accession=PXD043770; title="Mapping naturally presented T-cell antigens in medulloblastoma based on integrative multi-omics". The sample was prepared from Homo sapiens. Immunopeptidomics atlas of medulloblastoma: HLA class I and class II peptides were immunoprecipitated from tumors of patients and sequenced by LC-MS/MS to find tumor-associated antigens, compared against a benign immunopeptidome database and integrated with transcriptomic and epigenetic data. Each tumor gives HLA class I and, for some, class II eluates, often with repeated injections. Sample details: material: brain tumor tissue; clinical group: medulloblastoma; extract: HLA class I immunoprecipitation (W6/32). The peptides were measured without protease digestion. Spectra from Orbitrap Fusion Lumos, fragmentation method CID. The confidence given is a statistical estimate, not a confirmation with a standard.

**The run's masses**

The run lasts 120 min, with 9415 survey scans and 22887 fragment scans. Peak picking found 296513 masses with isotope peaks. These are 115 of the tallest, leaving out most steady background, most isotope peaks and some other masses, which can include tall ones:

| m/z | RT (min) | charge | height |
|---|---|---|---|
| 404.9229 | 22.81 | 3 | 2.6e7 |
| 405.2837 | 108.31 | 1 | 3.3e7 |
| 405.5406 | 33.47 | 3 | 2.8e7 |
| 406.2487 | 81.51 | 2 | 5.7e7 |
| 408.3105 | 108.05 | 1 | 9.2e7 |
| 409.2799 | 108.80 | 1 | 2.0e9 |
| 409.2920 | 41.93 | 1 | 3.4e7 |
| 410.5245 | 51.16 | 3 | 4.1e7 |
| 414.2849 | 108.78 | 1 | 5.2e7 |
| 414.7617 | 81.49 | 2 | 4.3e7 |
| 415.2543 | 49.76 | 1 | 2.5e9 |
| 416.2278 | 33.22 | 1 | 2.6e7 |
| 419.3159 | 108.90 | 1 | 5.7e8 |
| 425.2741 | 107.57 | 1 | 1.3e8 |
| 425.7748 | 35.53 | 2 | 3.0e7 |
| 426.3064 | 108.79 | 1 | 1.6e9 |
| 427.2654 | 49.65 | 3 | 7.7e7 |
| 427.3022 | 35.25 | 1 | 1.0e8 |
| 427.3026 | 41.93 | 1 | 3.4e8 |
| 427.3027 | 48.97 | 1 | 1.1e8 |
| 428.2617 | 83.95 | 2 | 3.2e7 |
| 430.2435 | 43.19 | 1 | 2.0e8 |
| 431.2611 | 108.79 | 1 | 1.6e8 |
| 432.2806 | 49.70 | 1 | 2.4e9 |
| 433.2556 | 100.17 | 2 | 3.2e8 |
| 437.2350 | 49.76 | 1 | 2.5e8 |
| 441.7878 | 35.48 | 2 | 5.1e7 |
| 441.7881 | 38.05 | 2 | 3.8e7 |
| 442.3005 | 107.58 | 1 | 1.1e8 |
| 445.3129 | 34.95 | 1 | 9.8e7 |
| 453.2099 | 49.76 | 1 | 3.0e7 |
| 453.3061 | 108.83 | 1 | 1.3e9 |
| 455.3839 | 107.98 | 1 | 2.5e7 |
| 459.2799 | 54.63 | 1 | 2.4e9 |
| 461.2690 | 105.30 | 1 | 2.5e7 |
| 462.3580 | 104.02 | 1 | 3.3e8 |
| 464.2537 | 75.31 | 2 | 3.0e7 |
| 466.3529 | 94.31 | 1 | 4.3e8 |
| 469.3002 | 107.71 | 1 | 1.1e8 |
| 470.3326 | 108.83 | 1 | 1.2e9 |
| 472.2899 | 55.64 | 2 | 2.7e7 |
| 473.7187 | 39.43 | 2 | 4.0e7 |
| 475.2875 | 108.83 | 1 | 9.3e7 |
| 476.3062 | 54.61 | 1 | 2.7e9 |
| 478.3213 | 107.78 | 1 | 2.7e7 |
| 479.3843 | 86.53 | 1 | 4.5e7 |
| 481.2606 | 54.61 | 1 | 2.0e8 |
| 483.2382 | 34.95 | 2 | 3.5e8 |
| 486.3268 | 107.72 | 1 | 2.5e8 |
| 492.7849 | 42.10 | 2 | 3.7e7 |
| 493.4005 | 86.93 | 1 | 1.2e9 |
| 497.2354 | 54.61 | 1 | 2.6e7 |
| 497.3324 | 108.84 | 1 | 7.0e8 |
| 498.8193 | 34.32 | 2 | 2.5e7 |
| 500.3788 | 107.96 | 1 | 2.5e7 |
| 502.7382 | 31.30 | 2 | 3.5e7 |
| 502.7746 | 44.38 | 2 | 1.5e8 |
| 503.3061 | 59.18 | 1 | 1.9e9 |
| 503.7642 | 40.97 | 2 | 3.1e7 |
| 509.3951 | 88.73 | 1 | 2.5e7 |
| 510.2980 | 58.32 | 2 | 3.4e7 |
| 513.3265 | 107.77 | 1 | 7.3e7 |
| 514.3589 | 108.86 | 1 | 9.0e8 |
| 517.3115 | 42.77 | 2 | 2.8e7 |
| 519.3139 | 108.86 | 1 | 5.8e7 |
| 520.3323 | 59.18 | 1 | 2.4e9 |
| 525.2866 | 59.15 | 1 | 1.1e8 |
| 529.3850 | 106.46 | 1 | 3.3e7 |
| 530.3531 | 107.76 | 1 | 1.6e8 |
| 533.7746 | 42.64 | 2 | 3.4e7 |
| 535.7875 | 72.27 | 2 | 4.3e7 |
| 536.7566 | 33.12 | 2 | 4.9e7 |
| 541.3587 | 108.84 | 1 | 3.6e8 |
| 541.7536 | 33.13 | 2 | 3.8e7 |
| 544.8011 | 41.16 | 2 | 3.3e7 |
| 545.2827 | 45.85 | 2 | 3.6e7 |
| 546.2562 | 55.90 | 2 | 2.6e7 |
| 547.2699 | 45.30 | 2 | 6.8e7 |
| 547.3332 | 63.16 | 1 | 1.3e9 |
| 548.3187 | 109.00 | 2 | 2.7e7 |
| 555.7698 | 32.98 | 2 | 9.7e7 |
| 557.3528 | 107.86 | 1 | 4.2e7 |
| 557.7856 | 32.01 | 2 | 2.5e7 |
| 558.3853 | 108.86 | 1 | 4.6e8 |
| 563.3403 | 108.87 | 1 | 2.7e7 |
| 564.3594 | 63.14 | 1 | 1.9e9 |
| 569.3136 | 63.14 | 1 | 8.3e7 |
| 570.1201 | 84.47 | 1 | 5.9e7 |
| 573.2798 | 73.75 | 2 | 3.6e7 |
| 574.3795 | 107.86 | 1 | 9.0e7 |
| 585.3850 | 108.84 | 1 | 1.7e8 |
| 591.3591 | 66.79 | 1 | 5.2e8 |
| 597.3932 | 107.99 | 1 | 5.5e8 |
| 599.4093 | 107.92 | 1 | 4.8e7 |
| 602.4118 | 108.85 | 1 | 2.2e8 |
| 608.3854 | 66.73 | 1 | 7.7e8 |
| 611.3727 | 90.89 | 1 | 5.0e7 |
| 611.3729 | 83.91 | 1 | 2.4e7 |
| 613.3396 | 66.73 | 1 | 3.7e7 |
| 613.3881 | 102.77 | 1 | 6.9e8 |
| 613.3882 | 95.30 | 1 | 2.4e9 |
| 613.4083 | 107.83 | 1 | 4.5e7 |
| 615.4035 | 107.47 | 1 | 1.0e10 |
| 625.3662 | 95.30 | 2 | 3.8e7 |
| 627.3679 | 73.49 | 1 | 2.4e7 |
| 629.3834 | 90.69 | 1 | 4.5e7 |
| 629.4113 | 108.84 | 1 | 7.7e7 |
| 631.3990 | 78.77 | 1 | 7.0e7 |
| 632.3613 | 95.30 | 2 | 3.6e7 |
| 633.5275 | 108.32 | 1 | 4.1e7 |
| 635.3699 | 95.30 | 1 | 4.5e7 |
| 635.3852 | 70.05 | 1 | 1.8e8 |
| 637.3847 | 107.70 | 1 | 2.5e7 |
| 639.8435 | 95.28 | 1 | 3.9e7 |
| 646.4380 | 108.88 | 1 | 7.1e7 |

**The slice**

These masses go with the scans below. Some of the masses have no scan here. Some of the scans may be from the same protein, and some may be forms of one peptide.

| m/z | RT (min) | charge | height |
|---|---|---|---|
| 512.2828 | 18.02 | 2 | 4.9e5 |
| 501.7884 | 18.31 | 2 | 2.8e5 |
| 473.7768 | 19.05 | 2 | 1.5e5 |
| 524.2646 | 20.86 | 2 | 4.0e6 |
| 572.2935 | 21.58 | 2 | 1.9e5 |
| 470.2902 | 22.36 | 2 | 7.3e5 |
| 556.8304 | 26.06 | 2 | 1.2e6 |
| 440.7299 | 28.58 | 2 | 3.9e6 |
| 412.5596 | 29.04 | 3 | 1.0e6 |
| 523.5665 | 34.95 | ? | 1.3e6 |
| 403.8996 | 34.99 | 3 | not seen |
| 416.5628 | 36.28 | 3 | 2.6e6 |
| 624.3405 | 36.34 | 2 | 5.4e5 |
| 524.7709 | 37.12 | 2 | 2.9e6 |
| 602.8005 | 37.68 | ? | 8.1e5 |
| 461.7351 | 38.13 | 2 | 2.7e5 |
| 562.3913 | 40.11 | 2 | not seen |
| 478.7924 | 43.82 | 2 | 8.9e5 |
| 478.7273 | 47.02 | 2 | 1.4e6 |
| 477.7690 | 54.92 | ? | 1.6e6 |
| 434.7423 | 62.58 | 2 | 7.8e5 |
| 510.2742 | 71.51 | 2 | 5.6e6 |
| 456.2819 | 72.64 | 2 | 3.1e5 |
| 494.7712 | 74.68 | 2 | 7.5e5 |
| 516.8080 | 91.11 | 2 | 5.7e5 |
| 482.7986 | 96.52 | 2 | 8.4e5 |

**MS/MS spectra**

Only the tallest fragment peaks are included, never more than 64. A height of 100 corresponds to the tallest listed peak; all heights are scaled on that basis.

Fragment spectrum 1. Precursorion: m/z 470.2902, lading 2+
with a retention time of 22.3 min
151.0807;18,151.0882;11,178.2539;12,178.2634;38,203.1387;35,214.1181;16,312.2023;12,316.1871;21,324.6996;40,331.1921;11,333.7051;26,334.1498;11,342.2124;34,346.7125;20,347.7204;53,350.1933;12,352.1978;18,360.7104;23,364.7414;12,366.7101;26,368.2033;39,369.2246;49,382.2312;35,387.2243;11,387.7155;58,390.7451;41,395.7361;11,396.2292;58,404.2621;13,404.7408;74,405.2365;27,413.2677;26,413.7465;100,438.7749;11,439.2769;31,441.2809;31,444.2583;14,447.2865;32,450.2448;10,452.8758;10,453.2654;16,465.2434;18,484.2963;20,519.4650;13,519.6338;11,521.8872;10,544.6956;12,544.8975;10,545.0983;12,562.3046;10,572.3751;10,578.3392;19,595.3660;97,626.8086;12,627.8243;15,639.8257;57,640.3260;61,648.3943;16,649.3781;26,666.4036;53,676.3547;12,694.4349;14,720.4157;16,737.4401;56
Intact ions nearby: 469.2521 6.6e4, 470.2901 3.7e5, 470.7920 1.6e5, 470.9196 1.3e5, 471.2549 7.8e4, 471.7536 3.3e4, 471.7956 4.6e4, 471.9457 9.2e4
Ion assignments: 203.1387 -> y2; 214.1181 -> int AAA; 324.6996 -> b6-H2O²⁺; 333.7051 -> b6²⁺; 342.2124 -> int KAAA; 350.1933 -> b3-H2O; 360.7104 -> b7-NH3²⁺; 364.7414 -> y7²⁺; 368.2033 -> b3; 369.2246 -> b7²⁺; 395.7361 -> b8-H2O²⁺; 396.2292 -> b8-NH3²⁺; 404.7408 -> b8²⁺; 413.2677 -> y8²⁺; 450.2448 -> b4-NH3; 572.3751 -> y6; 578.3392 -> b5-NH3; 595.3660 -> b5; 648.3943 -> b6-H2O; 649.3781 -> b6-NH3; 666.4036 -> b6; 720.4157 -> b7-NH3; 737.4401 -> b7
Assignment: NPRVKAAAL
Confidence in the match: 0.99

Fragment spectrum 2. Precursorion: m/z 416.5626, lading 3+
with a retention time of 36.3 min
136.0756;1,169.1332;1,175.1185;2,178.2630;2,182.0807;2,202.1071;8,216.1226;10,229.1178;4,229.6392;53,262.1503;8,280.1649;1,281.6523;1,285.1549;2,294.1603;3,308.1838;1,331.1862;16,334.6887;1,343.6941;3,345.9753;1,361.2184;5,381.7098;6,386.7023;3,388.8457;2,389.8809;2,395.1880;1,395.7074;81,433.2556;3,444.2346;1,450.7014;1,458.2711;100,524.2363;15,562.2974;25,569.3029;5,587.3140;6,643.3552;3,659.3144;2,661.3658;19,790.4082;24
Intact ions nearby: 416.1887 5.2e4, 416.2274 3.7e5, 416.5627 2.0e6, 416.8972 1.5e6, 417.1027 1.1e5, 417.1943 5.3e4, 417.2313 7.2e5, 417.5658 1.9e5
Ion assignments: 136.0756 -> Imm-Y; 175.1185 -> y1; 229.1178 -> int EV; 229.6392 -> y4²⁺; 262.1503 -> y2; 281.6523 -> b4²⁺; 285.1549 -> y5-H2O²⁺; 294.1603 -> y5²⁺; 331.1862 -> b5²⁺; 334.6887 -> y6-H2O²⁺; 343.6941 -> y6²⁺; 361.2184 -> y3; 386.7023 -> b6-H2O²⁺; 395.7074 -> b6²⁺; 433.2556 -> b3; 444.2346 -> b7²⁺; 458.2711 -> y4; 562.2974 -> b4; 569.3029 -> y5-H2O; 587.3140 -> y5; 643.3552 -> b5-H2O; 661.3658 -> b5; 790.4082 -> b6
Assignment: RYLEVEPVSR
Confidence in the match: 0.99

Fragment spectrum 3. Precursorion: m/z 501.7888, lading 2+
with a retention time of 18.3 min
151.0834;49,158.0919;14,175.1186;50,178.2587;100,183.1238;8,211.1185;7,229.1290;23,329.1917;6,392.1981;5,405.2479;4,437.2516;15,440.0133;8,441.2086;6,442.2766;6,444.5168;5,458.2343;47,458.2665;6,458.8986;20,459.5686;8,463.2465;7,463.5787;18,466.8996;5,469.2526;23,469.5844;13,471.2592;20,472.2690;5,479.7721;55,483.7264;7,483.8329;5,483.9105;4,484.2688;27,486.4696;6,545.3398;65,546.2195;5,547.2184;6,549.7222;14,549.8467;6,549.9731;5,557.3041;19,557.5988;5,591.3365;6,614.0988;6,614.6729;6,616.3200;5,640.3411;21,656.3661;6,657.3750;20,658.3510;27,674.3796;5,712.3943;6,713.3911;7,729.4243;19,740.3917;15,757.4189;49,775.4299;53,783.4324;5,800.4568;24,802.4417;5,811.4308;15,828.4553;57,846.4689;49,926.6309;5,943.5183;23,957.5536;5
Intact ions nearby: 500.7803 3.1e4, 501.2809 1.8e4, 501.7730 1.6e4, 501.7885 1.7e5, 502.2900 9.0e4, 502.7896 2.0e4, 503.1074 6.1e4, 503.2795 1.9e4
Ion assignments: 158.0919 -> y1-NH3; 175.1186 -> y1; 211.1185 -> b2-NH3; 229.1290 -> y2-NH3; 329.1917 -> b3; 441.2086 -> b4-NH3; 458.2343 -> b4; 545.3398 -> y5; 557.3041 -> b5; 640.3411 -> b6-H2O; 656.3661 -> y6-H2O; 658.3510 -> b6; 674.3796 -> y6; 729.4243 -> a7; 740.3917 -> b7-NH3; 757.4189 -> b7; 775.4299 -> y7; 800.4568 -> a8; 811.4308 -> b8-NH3; 828.4553 -> b8; 846.4689 -> y8
Assignment: RATEVTVAR
Confidence in the match: 0.99

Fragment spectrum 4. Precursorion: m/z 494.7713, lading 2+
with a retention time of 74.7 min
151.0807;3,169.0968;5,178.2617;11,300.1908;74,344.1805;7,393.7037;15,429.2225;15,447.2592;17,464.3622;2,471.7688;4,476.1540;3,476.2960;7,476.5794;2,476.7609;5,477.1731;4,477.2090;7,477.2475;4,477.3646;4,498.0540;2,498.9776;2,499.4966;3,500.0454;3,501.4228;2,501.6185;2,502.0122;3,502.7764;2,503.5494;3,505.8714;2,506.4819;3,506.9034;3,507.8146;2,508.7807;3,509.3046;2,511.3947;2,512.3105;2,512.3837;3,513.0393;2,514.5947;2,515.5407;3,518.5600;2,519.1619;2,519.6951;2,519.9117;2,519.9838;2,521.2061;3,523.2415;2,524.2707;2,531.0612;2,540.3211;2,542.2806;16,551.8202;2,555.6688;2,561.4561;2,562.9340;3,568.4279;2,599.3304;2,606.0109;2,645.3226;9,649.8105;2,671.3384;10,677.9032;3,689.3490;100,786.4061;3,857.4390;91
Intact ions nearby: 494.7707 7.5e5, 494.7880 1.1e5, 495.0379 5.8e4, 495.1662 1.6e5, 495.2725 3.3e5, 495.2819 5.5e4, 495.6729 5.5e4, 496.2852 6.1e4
Ion assignments: 169.0968 -> int PA; 300.1908 -> y3; 447.2592 -> y4; 524.2707 -> b5-H2O; 542.2806 -> b5; 671.3384 -> b6-H2O; 689.3490 -> b6; 786.4061 -> b7; 857.4390 -> b8
Assignment: LPETTFPAL
Confidence in the match: 0.98

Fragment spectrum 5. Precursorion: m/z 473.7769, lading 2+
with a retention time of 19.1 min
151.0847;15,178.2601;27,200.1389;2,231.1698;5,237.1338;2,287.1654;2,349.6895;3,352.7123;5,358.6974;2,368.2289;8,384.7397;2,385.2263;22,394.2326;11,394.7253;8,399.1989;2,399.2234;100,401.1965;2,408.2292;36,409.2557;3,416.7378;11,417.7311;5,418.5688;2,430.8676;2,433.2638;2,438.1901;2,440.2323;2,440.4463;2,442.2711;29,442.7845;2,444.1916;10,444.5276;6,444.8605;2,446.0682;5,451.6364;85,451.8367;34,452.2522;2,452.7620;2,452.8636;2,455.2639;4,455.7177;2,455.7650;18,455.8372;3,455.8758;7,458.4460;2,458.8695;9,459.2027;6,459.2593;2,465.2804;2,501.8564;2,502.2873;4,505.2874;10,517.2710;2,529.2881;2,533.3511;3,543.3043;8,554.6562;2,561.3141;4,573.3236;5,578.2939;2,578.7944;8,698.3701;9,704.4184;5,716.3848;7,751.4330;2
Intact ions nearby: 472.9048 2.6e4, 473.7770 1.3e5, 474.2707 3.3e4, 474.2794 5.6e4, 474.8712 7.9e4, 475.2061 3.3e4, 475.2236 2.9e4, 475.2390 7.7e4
Ion assignments: 231.1698 -> y2; 349.6895 -> b6-H2O²⁺; 352.7123 -> y6²⁺; 358.6974 -> b6²⁺; 368.2289 -> y3; 399.2234 -> b7-H2O²⁺; 408.2292 -> b7²⁺; 409.2557 -> y7²⁺; 502.2873 -> int KHHV; 505.2874 -> y4; 561.3141 -> b5-H2O; 698.3701 -> b6-H2O; 704.4184 -> y6; 716.3848 -> b6
Assignment: ELAKHHVL
Confidence in the match: 0.99

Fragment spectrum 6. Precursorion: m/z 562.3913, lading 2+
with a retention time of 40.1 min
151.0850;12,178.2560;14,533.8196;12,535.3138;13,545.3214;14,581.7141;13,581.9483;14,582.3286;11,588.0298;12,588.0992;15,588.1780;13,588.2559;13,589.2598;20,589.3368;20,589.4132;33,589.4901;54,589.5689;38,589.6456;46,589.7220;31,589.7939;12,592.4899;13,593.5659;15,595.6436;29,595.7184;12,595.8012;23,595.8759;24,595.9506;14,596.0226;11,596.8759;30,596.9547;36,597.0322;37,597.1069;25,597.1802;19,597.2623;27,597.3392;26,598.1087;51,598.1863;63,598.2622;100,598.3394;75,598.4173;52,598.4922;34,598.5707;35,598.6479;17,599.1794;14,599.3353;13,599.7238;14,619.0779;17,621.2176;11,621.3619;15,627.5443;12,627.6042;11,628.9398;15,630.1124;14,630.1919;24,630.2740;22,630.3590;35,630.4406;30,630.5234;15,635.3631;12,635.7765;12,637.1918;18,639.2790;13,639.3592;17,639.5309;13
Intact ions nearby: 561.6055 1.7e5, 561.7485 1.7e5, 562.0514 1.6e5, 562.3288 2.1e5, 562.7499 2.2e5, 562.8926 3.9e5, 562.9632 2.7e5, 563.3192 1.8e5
Ion assignments: none made
Assignment: no peptide assigned

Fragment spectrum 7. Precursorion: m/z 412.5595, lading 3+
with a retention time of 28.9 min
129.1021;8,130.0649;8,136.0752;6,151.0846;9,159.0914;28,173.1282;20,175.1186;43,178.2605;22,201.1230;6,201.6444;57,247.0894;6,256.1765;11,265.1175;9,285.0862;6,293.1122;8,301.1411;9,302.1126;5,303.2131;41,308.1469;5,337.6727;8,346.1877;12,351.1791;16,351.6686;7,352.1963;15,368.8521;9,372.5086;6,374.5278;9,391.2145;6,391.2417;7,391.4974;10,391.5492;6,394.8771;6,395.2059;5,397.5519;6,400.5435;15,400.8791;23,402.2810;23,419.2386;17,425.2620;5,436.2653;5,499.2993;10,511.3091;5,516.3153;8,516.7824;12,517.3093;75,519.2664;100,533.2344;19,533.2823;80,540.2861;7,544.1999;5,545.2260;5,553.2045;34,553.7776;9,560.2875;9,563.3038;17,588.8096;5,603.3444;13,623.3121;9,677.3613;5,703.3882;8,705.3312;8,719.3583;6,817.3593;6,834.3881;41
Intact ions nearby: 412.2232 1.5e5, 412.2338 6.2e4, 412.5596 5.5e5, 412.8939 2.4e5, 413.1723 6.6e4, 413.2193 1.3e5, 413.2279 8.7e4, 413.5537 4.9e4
Ion assignments: 136.0752 -> Imm-Y; 159.0914 -> Imm-W; 175.1186 -> y1; 201.6444 -> y3²⁺; 256.1765 -> b2; 302.1126 -> int WD; 303.2131 -> y2; 351.1791 -> b5-H2O²⁺; 351.6686 -> b5-NH3²⁺; 352.1963 -> y5²⁺; 391.2417 -> a3; 402.2810 -> y3; 419.2386 -> b3; 499.2993 -> y4-H2O; 517.3093 -> y4; 533.2823 -> b4; 540.2861 -> y8²⁺; 703.3882 -> y5; 719.3583 -> b5; 817.3593 -> b6-NH3; 834.3881 -> b6
Assignment: RVYNWDVKR
Confidence in the match: 0.99

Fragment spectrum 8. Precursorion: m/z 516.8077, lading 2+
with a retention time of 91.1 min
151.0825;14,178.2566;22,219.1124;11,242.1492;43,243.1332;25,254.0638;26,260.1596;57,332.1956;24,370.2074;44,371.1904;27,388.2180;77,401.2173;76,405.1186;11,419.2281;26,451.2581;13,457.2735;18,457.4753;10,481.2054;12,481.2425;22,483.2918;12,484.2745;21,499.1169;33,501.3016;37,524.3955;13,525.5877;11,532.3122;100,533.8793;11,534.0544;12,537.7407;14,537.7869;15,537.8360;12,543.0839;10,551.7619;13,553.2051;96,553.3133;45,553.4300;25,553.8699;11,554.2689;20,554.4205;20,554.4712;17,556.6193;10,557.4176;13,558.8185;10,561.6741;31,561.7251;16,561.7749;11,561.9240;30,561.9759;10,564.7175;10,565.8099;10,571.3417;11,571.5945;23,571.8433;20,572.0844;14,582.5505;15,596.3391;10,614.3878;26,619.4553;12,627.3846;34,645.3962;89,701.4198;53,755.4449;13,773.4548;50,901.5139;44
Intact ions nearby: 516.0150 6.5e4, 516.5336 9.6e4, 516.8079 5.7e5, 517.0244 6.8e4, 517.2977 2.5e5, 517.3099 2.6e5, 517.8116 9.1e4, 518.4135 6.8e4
Ion assignments: 219.1124 -> b2; 242.1492 -> y2-H2O; 243.1332 -> y2-NH3; 260.1596 -> y2; 332.1956 -> b3; 370.2074 -> y3-H2O; 371.1904 -> y3-NH3; 388.2180 -> y3; 401.2173 -> b4-H2O; 419.2281 -> b4; 483.2918 -> y4-H2O; 484.2745 -> y4-NH3; 501.3016 -> y4; 532.3122 -> b5; 614.3878 -> y5; 627.3846 -> b6-H2O; 645.3962 -> b6; 701.4198 -> y6; 755.4449 -> b7-H2O; 773.4548 -> b7; 901.5139 -> b8
Assignment: FAISILQQI
Confidence in the match: 0.60
Lower-ranked matches: FAISILQQL (confidence 0.35)
The sequence fits with Ile and with Leu.

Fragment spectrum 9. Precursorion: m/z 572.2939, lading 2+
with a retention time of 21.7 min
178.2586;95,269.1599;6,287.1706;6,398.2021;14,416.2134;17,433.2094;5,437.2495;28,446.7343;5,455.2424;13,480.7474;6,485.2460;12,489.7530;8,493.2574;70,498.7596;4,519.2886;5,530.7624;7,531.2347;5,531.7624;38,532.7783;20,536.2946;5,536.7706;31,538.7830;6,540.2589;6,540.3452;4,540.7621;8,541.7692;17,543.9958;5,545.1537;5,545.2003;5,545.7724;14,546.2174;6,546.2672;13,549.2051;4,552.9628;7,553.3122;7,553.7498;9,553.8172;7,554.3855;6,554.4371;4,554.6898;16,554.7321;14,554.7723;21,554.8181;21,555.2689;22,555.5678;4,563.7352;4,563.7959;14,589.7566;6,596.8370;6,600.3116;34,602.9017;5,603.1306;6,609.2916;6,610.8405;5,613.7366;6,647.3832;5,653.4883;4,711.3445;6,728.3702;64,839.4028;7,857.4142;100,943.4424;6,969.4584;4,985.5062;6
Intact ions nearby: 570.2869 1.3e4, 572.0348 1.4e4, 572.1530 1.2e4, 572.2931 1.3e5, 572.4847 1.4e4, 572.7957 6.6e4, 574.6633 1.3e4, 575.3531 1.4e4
Ion assignments: 269.1599 -> b3-H2O; 287.1706 -> b3; 398.2021 -> b4-H2O; 416.2134 -> b4; 437.2495 -> y3; 493.2574 -> y7²⁺; 536.7706 -> y8²⁺; 600.3116 -> y4; 711.3445 -> y5-NH3; 728.3702 -> y5; 839.4028 -> y6-H2O; 857.4142 -> y6; 969.4584 -> b8; 985.5062 -> y7
Assignment: ASKEQYYVR
Confidence in the match: 0.99

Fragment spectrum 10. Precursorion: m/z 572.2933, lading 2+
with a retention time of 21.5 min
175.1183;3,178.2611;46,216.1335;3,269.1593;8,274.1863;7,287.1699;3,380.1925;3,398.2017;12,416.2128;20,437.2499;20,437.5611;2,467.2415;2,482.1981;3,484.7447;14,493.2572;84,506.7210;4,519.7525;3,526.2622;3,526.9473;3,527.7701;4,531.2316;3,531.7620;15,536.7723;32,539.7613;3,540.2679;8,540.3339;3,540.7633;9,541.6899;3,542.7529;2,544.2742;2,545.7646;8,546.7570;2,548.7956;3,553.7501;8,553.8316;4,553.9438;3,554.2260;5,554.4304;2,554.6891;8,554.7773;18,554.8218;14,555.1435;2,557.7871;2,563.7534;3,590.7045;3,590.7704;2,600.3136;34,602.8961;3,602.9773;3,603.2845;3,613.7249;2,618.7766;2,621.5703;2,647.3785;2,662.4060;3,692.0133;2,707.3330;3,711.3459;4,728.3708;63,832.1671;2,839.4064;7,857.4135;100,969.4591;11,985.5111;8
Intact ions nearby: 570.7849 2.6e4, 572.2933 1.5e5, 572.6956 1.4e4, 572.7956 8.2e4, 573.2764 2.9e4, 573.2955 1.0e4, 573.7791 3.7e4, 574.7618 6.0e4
Same precursor as scan 9 and at about the same time. The peaks in common include scan 9's b8, y3, y4, y5, y6, y7, y7²⁺ and y8²⁺.
Ion assignments: 175.1183 -> y1; 216.1335 -> int SK; 269.1593 -> b3-H2O; 274.1863 -> y2; 287.1699 -> b3; 398.2017 -> b4-H2O; 416.2128 -> b4; 437.2499 -> y3; 484.7447 -> y7-NH3²⁺; 493.2572 -> y7²⁺; 526.2622 -> b5-H2O; 527.7701 -> y8-H2O²⁺; 536.7723 -> y8²⁺; 544.2742 -> b5; 600.3136 -> y4; 707.3330 -> b6; 711.3459 -> y5-NH3; 728.3708 -> y5; 839.4064 -> y6-H2O; 857.4135 -> y6; 969.4591 -> b8; 985.5111 -> y7
Assignment: ASKEQYYVR
Confidence in the match: 0.99

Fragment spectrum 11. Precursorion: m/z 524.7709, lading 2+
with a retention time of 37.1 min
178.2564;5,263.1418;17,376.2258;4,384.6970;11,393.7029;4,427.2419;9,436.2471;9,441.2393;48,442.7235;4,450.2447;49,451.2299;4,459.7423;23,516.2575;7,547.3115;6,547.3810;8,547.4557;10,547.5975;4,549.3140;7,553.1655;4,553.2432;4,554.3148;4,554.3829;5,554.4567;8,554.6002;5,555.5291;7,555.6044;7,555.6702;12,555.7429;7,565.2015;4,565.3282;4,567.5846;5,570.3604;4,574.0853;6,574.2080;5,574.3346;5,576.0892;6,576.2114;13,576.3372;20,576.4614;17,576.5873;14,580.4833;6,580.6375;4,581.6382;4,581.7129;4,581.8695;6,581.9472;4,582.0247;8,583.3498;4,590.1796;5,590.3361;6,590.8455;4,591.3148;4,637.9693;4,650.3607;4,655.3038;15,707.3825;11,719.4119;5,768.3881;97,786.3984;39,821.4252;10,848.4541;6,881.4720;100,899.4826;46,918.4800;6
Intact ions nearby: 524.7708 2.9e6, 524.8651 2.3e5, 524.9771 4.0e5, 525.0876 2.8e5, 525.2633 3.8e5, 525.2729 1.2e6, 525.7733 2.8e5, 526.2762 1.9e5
Ion assignments: 263.1418 -> y2; 376.2258 -> y3; 384.6970 -> b7-H2O²⁺; 393.7029 -> b7²⁺; 441.2393 -> b8-H2O²⁺; 450.2447 -> b8²⁺; 516.2575 -> p-NH3²⁺; 591.3148 -> y5; 655.3038 -> b6-H2O; 719.4119 -> y6; 768.3881 -> b7-H2O; 786.3984 -> b7; 848.4541 -> y7; 881.4720 -> b8-H2O; 899.4826 -> b8
Assignment: EAEKSQLIM
Confidence in the match: 0.99

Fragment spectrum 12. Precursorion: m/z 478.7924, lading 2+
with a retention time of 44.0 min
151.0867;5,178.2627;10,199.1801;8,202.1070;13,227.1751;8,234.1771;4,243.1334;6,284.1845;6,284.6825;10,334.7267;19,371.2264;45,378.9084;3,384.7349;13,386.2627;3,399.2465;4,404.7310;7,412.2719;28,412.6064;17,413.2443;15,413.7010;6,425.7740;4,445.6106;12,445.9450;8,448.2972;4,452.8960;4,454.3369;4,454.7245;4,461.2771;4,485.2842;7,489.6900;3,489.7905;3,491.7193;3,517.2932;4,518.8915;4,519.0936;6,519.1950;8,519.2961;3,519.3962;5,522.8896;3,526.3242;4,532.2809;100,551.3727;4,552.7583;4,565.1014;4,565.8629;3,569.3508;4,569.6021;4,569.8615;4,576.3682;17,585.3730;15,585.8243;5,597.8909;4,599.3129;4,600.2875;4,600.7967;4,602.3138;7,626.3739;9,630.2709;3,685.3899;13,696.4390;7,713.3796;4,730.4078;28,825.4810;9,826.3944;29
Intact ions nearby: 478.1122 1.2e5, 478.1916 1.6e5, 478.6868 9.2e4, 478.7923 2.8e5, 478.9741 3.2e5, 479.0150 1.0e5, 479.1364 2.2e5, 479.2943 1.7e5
Ion assignments: 199.1801 -> a2; 227.1751 -> b2; 243.1334 -> y2-H2O; 404.7310 -> b7-NH3²⁺; 413.2443 -> b7²⁺; 454.3369 -> b4; 602.3138 -> y5; 696.4390 -> b6; 713.3796 -> y6-NH3; 730.4078 -> y6; 825.4810 -> b7
Assignment: LLKVNQEL
Confidence in the match: 0.95

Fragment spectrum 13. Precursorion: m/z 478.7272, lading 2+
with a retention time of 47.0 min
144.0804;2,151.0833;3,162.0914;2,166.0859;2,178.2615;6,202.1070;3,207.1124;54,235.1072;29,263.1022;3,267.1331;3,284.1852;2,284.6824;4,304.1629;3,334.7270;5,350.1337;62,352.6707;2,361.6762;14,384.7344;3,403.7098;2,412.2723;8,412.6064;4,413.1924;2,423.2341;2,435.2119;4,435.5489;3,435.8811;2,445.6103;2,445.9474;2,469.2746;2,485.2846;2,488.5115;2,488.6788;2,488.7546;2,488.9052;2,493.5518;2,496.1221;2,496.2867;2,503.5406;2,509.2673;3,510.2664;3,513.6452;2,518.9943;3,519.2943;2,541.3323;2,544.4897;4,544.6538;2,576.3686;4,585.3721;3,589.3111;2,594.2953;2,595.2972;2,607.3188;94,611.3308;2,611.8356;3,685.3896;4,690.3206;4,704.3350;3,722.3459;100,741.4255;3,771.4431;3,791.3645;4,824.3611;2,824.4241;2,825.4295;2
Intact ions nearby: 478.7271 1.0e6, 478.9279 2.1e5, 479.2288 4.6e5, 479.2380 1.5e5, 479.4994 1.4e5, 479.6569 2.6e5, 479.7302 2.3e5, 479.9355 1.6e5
Ion assignments: 166.0859 -> y1; 207.1124 -> a2; 235.1072 -> b2; 263.1022 -> int FD; 267.1331 -> y2; 304.1629 -> y5²⁺; 350.1337 -> b3; 352.6707 -> y6-H2O²⁺; 361.6762 -> y6²⁺; 423.2341 -> y3; 435.2119 -> y7²⁺; 510.2664 -> y4; 589.3111 -> y5-H2O; 607.3188 -> y5; 690.3206 -> b6; 704.3350 -> y6-H2O; 722.3459 -> y6; 791.3645 -> b7
Assignment: SFDPSRTF
Confidence in the match: 0.99

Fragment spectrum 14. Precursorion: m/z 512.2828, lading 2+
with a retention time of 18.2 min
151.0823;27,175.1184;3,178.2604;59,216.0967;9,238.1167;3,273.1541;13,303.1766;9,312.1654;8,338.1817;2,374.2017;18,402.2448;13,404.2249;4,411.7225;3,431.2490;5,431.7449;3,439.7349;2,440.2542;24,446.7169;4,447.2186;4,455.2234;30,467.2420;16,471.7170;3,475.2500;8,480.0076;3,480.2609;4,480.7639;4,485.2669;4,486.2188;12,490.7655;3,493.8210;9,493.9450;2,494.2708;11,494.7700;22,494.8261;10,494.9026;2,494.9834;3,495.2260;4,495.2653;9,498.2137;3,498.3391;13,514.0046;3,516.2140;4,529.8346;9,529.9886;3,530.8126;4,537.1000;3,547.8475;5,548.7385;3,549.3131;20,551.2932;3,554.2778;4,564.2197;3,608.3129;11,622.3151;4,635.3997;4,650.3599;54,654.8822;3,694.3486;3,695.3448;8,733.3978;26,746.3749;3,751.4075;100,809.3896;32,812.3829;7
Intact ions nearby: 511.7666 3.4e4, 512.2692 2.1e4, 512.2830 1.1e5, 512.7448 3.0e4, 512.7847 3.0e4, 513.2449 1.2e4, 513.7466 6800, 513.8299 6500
Ion assignments: 175.1184 -> y1; 273.1541 -> b3; 303.1766 -> y2; 374.2017 -> b4; 402.2448 -> y3; 431.2490 -> y7-H2O²⁺; 431.7449 -> y7-NH3²⁺; 440.2542 -> y7²⁺; 475.2500 -> b5; 549.3131 -> y4; 622.3151 -> b6; 650.3599 -> y5; 733.3978 -> y6-H2O; 751.4075 -> y6
Assignment: SGKTTFVQR
Confidence in the match: 0.99

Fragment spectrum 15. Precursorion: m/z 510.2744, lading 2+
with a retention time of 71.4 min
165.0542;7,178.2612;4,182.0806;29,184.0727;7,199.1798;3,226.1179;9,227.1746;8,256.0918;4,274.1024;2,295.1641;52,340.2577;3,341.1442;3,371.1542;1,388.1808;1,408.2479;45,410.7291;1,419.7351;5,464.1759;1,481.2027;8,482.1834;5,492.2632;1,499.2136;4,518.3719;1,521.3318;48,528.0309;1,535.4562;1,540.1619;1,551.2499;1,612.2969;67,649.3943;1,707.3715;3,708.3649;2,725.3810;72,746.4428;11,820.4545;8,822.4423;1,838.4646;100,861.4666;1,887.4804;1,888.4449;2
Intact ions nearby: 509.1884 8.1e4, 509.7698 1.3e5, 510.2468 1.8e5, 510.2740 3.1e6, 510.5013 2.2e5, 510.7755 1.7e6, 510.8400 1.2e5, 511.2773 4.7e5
Ion assignments: 182.0806 -> y1; 199.1798 -> int LL-CO; 226.1179 -> int PQ; 227.1746 -> int LL; 256.0918 -> b3-H2O; 274.1024 -> b3; 295.1641 -> y2; 340.2577 -> int LLL; 341.1442 -> int DPQ; 371.1542 -> b4; 408.2479 -> y3; 481.2027 -> b5-H2O; 482.1834 -> b5-NH3; 499.2136 -> b5; 521.3318 -> y4; 612.2969 -> b6; 649.3943 -> y5; 707.3715 -> b7-H2O; 725.3810 -> b7; 746.4428 -> y6; 820.4545 -> b8-H2O; 838.4646 -> b8; 861.4666 -> y7
Assignment: GTDPQLLLY
Confidence in the match: 0.99

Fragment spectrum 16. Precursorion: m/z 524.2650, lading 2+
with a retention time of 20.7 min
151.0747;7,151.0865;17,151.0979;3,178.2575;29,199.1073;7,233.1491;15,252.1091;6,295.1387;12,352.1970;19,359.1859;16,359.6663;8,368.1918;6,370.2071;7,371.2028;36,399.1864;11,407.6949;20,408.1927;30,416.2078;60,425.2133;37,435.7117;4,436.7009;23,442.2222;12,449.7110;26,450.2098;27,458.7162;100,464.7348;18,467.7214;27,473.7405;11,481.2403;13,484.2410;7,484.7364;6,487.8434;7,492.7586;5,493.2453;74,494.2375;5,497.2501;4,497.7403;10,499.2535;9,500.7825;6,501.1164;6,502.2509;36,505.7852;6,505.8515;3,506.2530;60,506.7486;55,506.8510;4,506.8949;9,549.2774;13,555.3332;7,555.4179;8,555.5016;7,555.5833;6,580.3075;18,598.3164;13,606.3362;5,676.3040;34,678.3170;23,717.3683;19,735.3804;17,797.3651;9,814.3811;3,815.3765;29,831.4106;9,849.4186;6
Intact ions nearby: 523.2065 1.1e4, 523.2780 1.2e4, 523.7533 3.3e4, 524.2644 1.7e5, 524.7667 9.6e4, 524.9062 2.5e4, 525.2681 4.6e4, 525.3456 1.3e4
Ion assignments: 199.1073 -> b2; 233.1491 -> y2; 252.1091 -> int NH; 295.1387 -> b3-H2O; 352.1970 -> y3-H2O; 359.1859 -> y6-H2O²⁺; 368.1918 -> y6²⁺; 370.2071 -> y3; 399.1864 -> b7-H2O²⁺; 408.1927 -> b7²⁺; 416.2078 -> y7-H2O²⁺; 425.2133 -> y7²⁺; 449.7110 -> b8-H2O²⁺; 450.2098 -> b4; 458.7162 -> b8²⁺; 464.7348 -> y8-H2O²⁺; 473.7405 -> y8²⁺; 481.2403 -> y4-H2O; 499.2535 -> y4; 549.2774 -> b5; 580.3075 -> y5-H2O; 598.3164 -> y5; 678.3170 -> b6; 717.3683 -> y6-H2O; 735.3804 -> y6; 797.3651 -> b7-H2O; 815.3765 -> b7; 831.4106 -> y7-H2O; 849.4186 -> y7
Assignment: TPNHVEHTL
Confidence in the match: 0.99

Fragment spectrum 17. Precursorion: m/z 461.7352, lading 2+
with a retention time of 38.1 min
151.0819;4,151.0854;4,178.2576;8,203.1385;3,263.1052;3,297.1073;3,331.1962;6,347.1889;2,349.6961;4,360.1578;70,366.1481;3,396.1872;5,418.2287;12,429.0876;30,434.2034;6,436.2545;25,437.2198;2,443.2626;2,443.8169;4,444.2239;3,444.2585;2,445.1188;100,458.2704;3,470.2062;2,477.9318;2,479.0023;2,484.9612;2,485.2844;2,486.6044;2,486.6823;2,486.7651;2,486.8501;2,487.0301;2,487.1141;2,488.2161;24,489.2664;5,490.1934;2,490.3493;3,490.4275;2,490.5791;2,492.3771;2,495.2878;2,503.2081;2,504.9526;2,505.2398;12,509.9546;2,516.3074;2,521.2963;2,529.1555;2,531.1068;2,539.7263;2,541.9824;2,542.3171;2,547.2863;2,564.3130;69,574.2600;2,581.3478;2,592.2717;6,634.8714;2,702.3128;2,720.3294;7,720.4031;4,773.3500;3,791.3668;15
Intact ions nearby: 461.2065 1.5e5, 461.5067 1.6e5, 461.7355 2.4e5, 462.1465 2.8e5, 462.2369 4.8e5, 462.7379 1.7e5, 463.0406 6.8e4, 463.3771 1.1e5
Ion assignments: 203.1385 -> y2; 331.1962 -> y3; 418.2287 -> y4; 434.2034 -> b4; 488.2161 -> b5-NH3; 489.2664 -> y5; 505.2398 -> b5; 574.2600 -> b6-H2O; 592.2717 -> b6; 702.3128 -> b7-H2O; 720.3294 -> b7; 773.3500 -> b8-H2O; 791.3668 -> b8
Assignment: YAAQASQAL
Confidence in the match: 0.99

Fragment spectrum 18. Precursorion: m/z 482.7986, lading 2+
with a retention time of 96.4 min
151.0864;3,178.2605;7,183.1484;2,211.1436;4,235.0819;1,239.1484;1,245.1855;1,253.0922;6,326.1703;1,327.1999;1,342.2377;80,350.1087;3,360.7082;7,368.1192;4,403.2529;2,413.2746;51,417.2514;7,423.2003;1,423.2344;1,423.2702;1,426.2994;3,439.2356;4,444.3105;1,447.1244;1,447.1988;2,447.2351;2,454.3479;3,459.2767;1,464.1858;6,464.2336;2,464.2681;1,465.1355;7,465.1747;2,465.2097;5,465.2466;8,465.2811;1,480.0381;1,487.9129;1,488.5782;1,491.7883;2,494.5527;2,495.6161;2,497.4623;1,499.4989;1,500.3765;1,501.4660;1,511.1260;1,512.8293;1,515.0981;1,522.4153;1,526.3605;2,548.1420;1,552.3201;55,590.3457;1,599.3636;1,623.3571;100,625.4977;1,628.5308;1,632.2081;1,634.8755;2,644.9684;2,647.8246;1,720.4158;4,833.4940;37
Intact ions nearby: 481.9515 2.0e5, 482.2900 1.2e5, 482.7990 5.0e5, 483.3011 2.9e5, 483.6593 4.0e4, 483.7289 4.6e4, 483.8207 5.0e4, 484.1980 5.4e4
Ion assignments: 183.1484 -> int PL-CO; 211.1436 -> int PL; 245.1855 -> y2; 342.2377 -> y3; 413.2746 -> y4; 439.2356 -> b4; 526.3605 -> y5; 552.3201 -> b5; 623.3571 -> b6; 720.4158 -> b7; 833.4940 -> b8
Assignment: MPPLLAPLL
Confidence in the match: 0.98

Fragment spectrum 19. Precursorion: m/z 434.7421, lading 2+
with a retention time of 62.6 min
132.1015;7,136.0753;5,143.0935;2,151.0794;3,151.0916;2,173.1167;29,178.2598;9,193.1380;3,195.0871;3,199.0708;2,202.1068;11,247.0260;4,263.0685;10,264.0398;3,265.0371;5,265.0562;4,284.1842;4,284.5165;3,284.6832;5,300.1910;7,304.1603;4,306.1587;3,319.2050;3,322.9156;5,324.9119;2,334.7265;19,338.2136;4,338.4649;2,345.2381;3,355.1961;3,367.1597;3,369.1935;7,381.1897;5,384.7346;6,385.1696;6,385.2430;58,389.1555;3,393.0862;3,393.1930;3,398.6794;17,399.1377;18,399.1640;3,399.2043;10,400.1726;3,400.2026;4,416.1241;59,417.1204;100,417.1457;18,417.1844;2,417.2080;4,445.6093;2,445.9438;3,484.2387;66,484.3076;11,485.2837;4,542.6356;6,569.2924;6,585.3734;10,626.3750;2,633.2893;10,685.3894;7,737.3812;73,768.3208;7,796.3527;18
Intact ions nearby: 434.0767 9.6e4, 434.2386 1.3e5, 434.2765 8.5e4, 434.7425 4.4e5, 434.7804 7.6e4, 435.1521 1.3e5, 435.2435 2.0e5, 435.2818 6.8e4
Ion assignments: 132.1015 -> y1; 367.1597 -> b4-H2O; 385.1696 -> b4; 385.2430 -> y4; 484.2387 -> b5; 484.3076 -> y5; 737.3812 -> b8
Assignment: DPTAVGPVL
Confidence in the match: 0.90

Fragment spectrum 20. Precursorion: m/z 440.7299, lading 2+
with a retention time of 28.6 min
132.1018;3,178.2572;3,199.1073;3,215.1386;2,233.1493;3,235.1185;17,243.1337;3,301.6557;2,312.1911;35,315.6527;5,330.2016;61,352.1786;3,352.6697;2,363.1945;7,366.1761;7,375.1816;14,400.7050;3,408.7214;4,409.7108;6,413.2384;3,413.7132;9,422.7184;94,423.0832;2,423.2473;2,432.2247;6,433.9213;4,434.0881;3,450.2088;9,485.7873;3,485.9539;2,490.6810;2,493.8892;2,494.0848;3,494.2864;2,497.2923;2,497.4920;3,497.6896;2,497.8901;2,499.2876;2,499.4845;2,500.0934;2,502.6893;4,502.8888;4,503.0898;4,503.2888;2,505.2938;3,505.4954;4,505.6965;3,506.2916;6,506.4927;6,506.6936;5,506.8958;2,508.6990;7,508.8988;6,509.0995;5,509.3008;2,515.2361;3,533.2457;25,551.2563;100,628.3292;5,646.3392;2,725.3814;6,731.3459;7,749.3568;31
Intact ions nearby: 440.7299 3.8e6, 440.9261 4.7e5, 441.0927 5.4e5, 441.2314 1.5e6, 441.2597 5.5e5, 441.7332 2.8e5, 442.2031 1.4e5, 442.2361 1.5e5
Ion assignments: 132.1018 -> y1; 199.1073 -> int TP; 215.1386 -> y2-H2O; 233.1493 -> y2; 235.1185 -> b2; 312.1911 -> y3-H2O; 315.6527 -> b7-H2O²⁺; 330.2016 -> y3; 366.1761 -> b8-H2O²⁺; 375.1816 -> b8²⁺; 413.2384 -> y4-H2O; 450.2088 -> b5; 533.2457 -> b6-H2O; 551.2563 -> b6; 628.3292 -> y7-H2O; 646.3392 -> y7; 725.3814 -> y8-H2O; 731.3459 -> b8-H2O; 749.3568 -> b8
Assignment: HPSGATPTL
Confidence in the match: 0.99

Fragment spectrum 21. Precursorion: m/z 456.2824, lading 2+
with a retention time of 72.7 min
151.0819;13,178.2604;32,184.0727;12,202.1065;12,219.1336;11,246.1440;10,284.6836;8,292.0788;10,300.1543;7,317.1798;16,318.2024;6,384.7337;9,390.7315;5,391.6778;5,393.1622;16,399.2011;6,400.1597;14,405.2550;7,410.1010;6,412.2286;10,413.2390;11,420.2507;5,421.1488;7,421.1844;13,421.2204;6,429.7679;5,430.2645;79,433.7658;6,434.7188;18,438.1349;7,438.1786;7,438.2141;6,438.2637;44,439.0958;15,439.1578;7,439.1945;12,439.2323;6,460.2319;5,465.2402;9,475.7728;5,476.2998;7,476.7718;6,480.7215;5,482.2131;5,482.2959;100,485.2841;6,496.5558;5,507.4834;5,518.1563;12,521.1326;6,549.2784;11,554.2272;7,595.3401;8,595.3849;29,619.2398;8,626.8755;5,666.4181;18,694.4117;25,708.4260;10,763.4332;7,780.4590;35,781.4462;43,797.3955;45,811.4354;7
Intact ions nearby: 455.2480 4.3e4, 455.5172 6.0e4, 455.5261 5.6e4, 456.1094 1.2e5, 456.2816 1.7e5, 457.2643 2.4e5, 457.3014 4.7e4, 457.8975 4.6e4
Ion assignments: 246.1440 -> y2; 300.1543 -> y3-NH3; 317.1798 -> y3; 413.2390 -> y4-NH3; 430.2645 -> y4; 482.2959 -> b5; 595.3849 -> b6; 666.4181 -> b7; 763.4332 -> b8-NH3; 780.4590 -> b8; 781.4462 -> y8-NH3
Assignment: LPTAVIANL
Confidence in the match: 0.80

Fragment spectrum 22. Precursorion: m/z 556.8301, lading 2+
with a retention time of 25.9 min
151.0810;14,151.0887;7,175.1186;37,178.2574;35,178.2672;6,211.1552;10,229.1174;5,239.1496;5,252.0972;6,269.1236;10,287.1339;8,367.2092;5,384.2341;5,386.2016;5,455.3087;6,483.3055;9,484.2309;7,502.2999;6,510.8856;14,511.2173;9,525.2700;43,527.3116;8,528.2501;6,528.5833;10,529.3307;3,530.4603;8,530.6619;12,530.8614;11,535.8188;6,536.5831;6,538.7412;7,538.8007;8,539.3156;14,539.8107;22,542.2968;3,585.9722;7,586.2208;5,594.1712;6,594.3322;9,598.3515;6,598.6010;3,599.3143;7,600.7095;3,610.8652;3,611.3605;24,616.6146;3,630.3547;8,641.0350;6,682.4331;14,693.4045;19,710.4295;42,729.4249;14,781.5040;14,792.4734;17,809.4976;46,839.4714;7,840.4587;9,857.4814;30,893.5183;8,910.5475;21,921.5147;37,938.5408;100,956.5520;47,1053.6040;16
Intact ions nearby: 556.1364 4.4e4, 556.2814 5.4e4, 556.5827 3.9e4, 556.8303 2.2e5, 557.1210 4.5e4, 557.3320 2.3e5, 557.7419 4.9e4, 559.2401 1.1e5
Ion assignments: 175.1186 -> y1; 229.1174 -> int VE; 239.1496 -> b2-NH3; 287.1339 -> y2-NH3; 367.2092 -> b3-NH3; 384.2341 -> b3; 386.2016 -> y3-NH3; 455.3087 -> a4; 483.3055 -> b4; 502.2999 -> y4; 594.3322 -> b5-NH3; 611.3605 -> b5; 630.3547 -> y5; 682.4331 -> a6; 693.4045 -> b6-NH3; 710.4295 -> b6; 729.4249 -> y6; 781.5040 -> a7; 792.4734 -> b7-NH3; 809.4976 -> b7; 839.4714 -> y7-H2O; 840.4587 -> y7-NH3; 857.4814 -> y7; 910.5475 -> a8; 921.5147 -> b8-NH3; 938.5408 -> b8; 956.5520 -> y8
Assignment: RVQVQVVER
Confidence in the match: 0.99

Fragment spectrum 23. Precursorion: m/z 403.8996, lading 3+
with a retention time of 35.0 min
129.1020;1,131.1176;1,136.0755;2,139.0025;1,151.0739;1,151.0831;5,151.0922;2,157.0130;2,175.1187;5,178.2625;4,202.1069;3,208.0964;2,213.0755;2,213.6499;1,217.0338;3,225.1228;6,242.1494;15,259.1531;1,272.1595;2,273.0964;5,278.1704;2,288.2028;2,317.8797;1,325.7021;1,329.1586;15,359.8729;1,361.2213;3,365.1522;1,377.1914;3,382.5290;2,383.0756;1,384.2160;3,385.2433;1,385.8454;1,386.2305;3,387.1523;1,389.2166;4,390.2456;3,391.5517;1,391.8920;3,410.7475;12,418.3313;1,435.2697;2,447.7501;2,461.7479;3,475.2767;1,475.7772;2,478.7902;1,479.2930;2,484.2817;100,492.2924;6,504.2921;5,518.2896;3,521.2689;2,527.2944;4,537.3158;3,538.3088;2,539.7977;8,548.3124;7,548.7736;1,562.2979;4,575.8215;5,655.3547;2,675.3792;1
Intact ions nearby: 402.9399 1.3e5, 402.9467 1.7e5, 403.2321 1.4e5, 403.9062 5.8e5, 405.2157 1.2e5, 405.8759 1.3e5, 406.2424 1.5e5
Ion assignments: 136.0755 -> Imm-Y; 175.1187 -> y1; 213.6499 -> b3²⁺; 278.1704 -> b4²⁺; 288.2028 -> y2; 435.2697 -> y3; 461.7479 -> b7²⁺; 492.2924 -> y4; 518.2896 -> b8²⁺; 527.2944 -> y8²⁺; 538.3088 -> b4-NH3; 655.3547 -> y5
Assignment: RLREYGFLR
Confidence in the match: 0.90

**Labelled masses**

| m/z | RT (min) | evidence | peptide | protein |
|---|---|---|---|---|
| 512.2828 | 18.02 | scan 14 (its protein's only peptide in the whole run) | SGKTTFVQR | GPN1 (rests on one peptide) |
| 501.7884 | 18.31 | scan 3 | RATEVTVAR | MACF1 |
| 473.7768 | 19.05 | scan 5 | ELAKHHVL | MACF1 (or a close relative) |
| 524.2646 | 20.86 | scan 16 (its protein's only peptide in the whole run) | TPNHVEHTL | TNS1 (rests on one peptide) |
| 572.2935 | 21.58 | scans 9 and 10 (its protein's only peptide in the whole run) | ASKEQYYVR | BICD2 (rests on one peptide) |
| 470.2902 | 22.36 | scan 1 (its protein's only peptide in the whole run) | NPRVKAAAL | SPTLC1 (rests on one peptide) |
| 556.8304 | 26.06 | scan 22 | RVQVQVVER | FLOT1 |
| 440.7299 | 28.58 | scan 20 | HPSGATPTL | ARID1B |
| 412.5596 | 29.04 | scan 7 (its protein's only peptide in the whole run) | RVYNWDVKR | VBP1 (rests on one peptide) |
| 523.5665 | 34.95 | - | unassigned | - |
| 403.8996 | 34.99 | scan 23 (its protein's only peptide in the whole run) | RLREYGFLR | ZSCAN29 (rests on one peptide) |
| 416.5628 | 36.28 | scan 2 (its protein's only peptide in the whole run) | RYLEVEPVSR | ERG28 (rests on one peptide) |
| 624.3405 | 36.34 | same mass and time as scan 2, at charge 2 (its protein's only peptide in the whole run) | RYLEVEPVSR | ERG28 (rests on one peptide) |
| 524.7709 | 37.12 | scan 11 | EAEKSQLIM | FLOT1 |
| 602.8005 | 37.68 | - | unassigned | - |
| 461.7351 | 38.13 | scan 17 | YAAQASQAL | RPN2 |
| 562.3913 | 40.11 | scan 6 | unassigned | - |
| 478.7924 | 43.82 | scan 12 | LLKVNQEL | SAMM50 |
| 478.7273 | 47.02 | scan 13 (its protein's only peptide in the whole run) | SFDPSRTF | TCF3 (rests on one peptide) |
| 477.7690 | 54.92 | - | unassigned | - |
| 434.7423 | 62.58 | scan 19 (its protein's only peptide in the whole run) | DPTAVGPVL | PPRC1 (rests on one peptide) |
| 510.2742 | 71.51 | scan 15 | GTDPQLLLY | CSPG4 |
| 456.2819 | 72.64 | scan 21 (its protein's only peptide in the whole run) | LPTAVIANL (uncertain) | APBA3, if the peptide is right (rests on one peptide) |
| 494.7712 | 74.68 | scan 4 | LPETTFPAL | SYNRG |
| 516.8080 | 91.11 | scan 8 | FAISILQQI (I or L uncertain) | EIF4A1 (or a close relative) |
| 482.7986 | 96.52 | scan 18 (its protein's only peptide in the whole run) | MPPLLAPLL | NOTCH1 (rests on one peptide) |

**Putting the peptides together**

- Scans 3 and 5: 2 peptides of Microtubule-actin cross-linking factor 1, isoforms 1/2/3/4/5 (MACF1, Q9UPN3). These scans cover residues 4560-4568 and 6262-6269 of its 7388 residues. 1 of the peptides could also come from a close relative.
- Scans 11 and 22: 2 peptides of Flotillin-1 (FLOT1, O75955). These scans cover residues 253-261 and 299-307 of its 427 residues.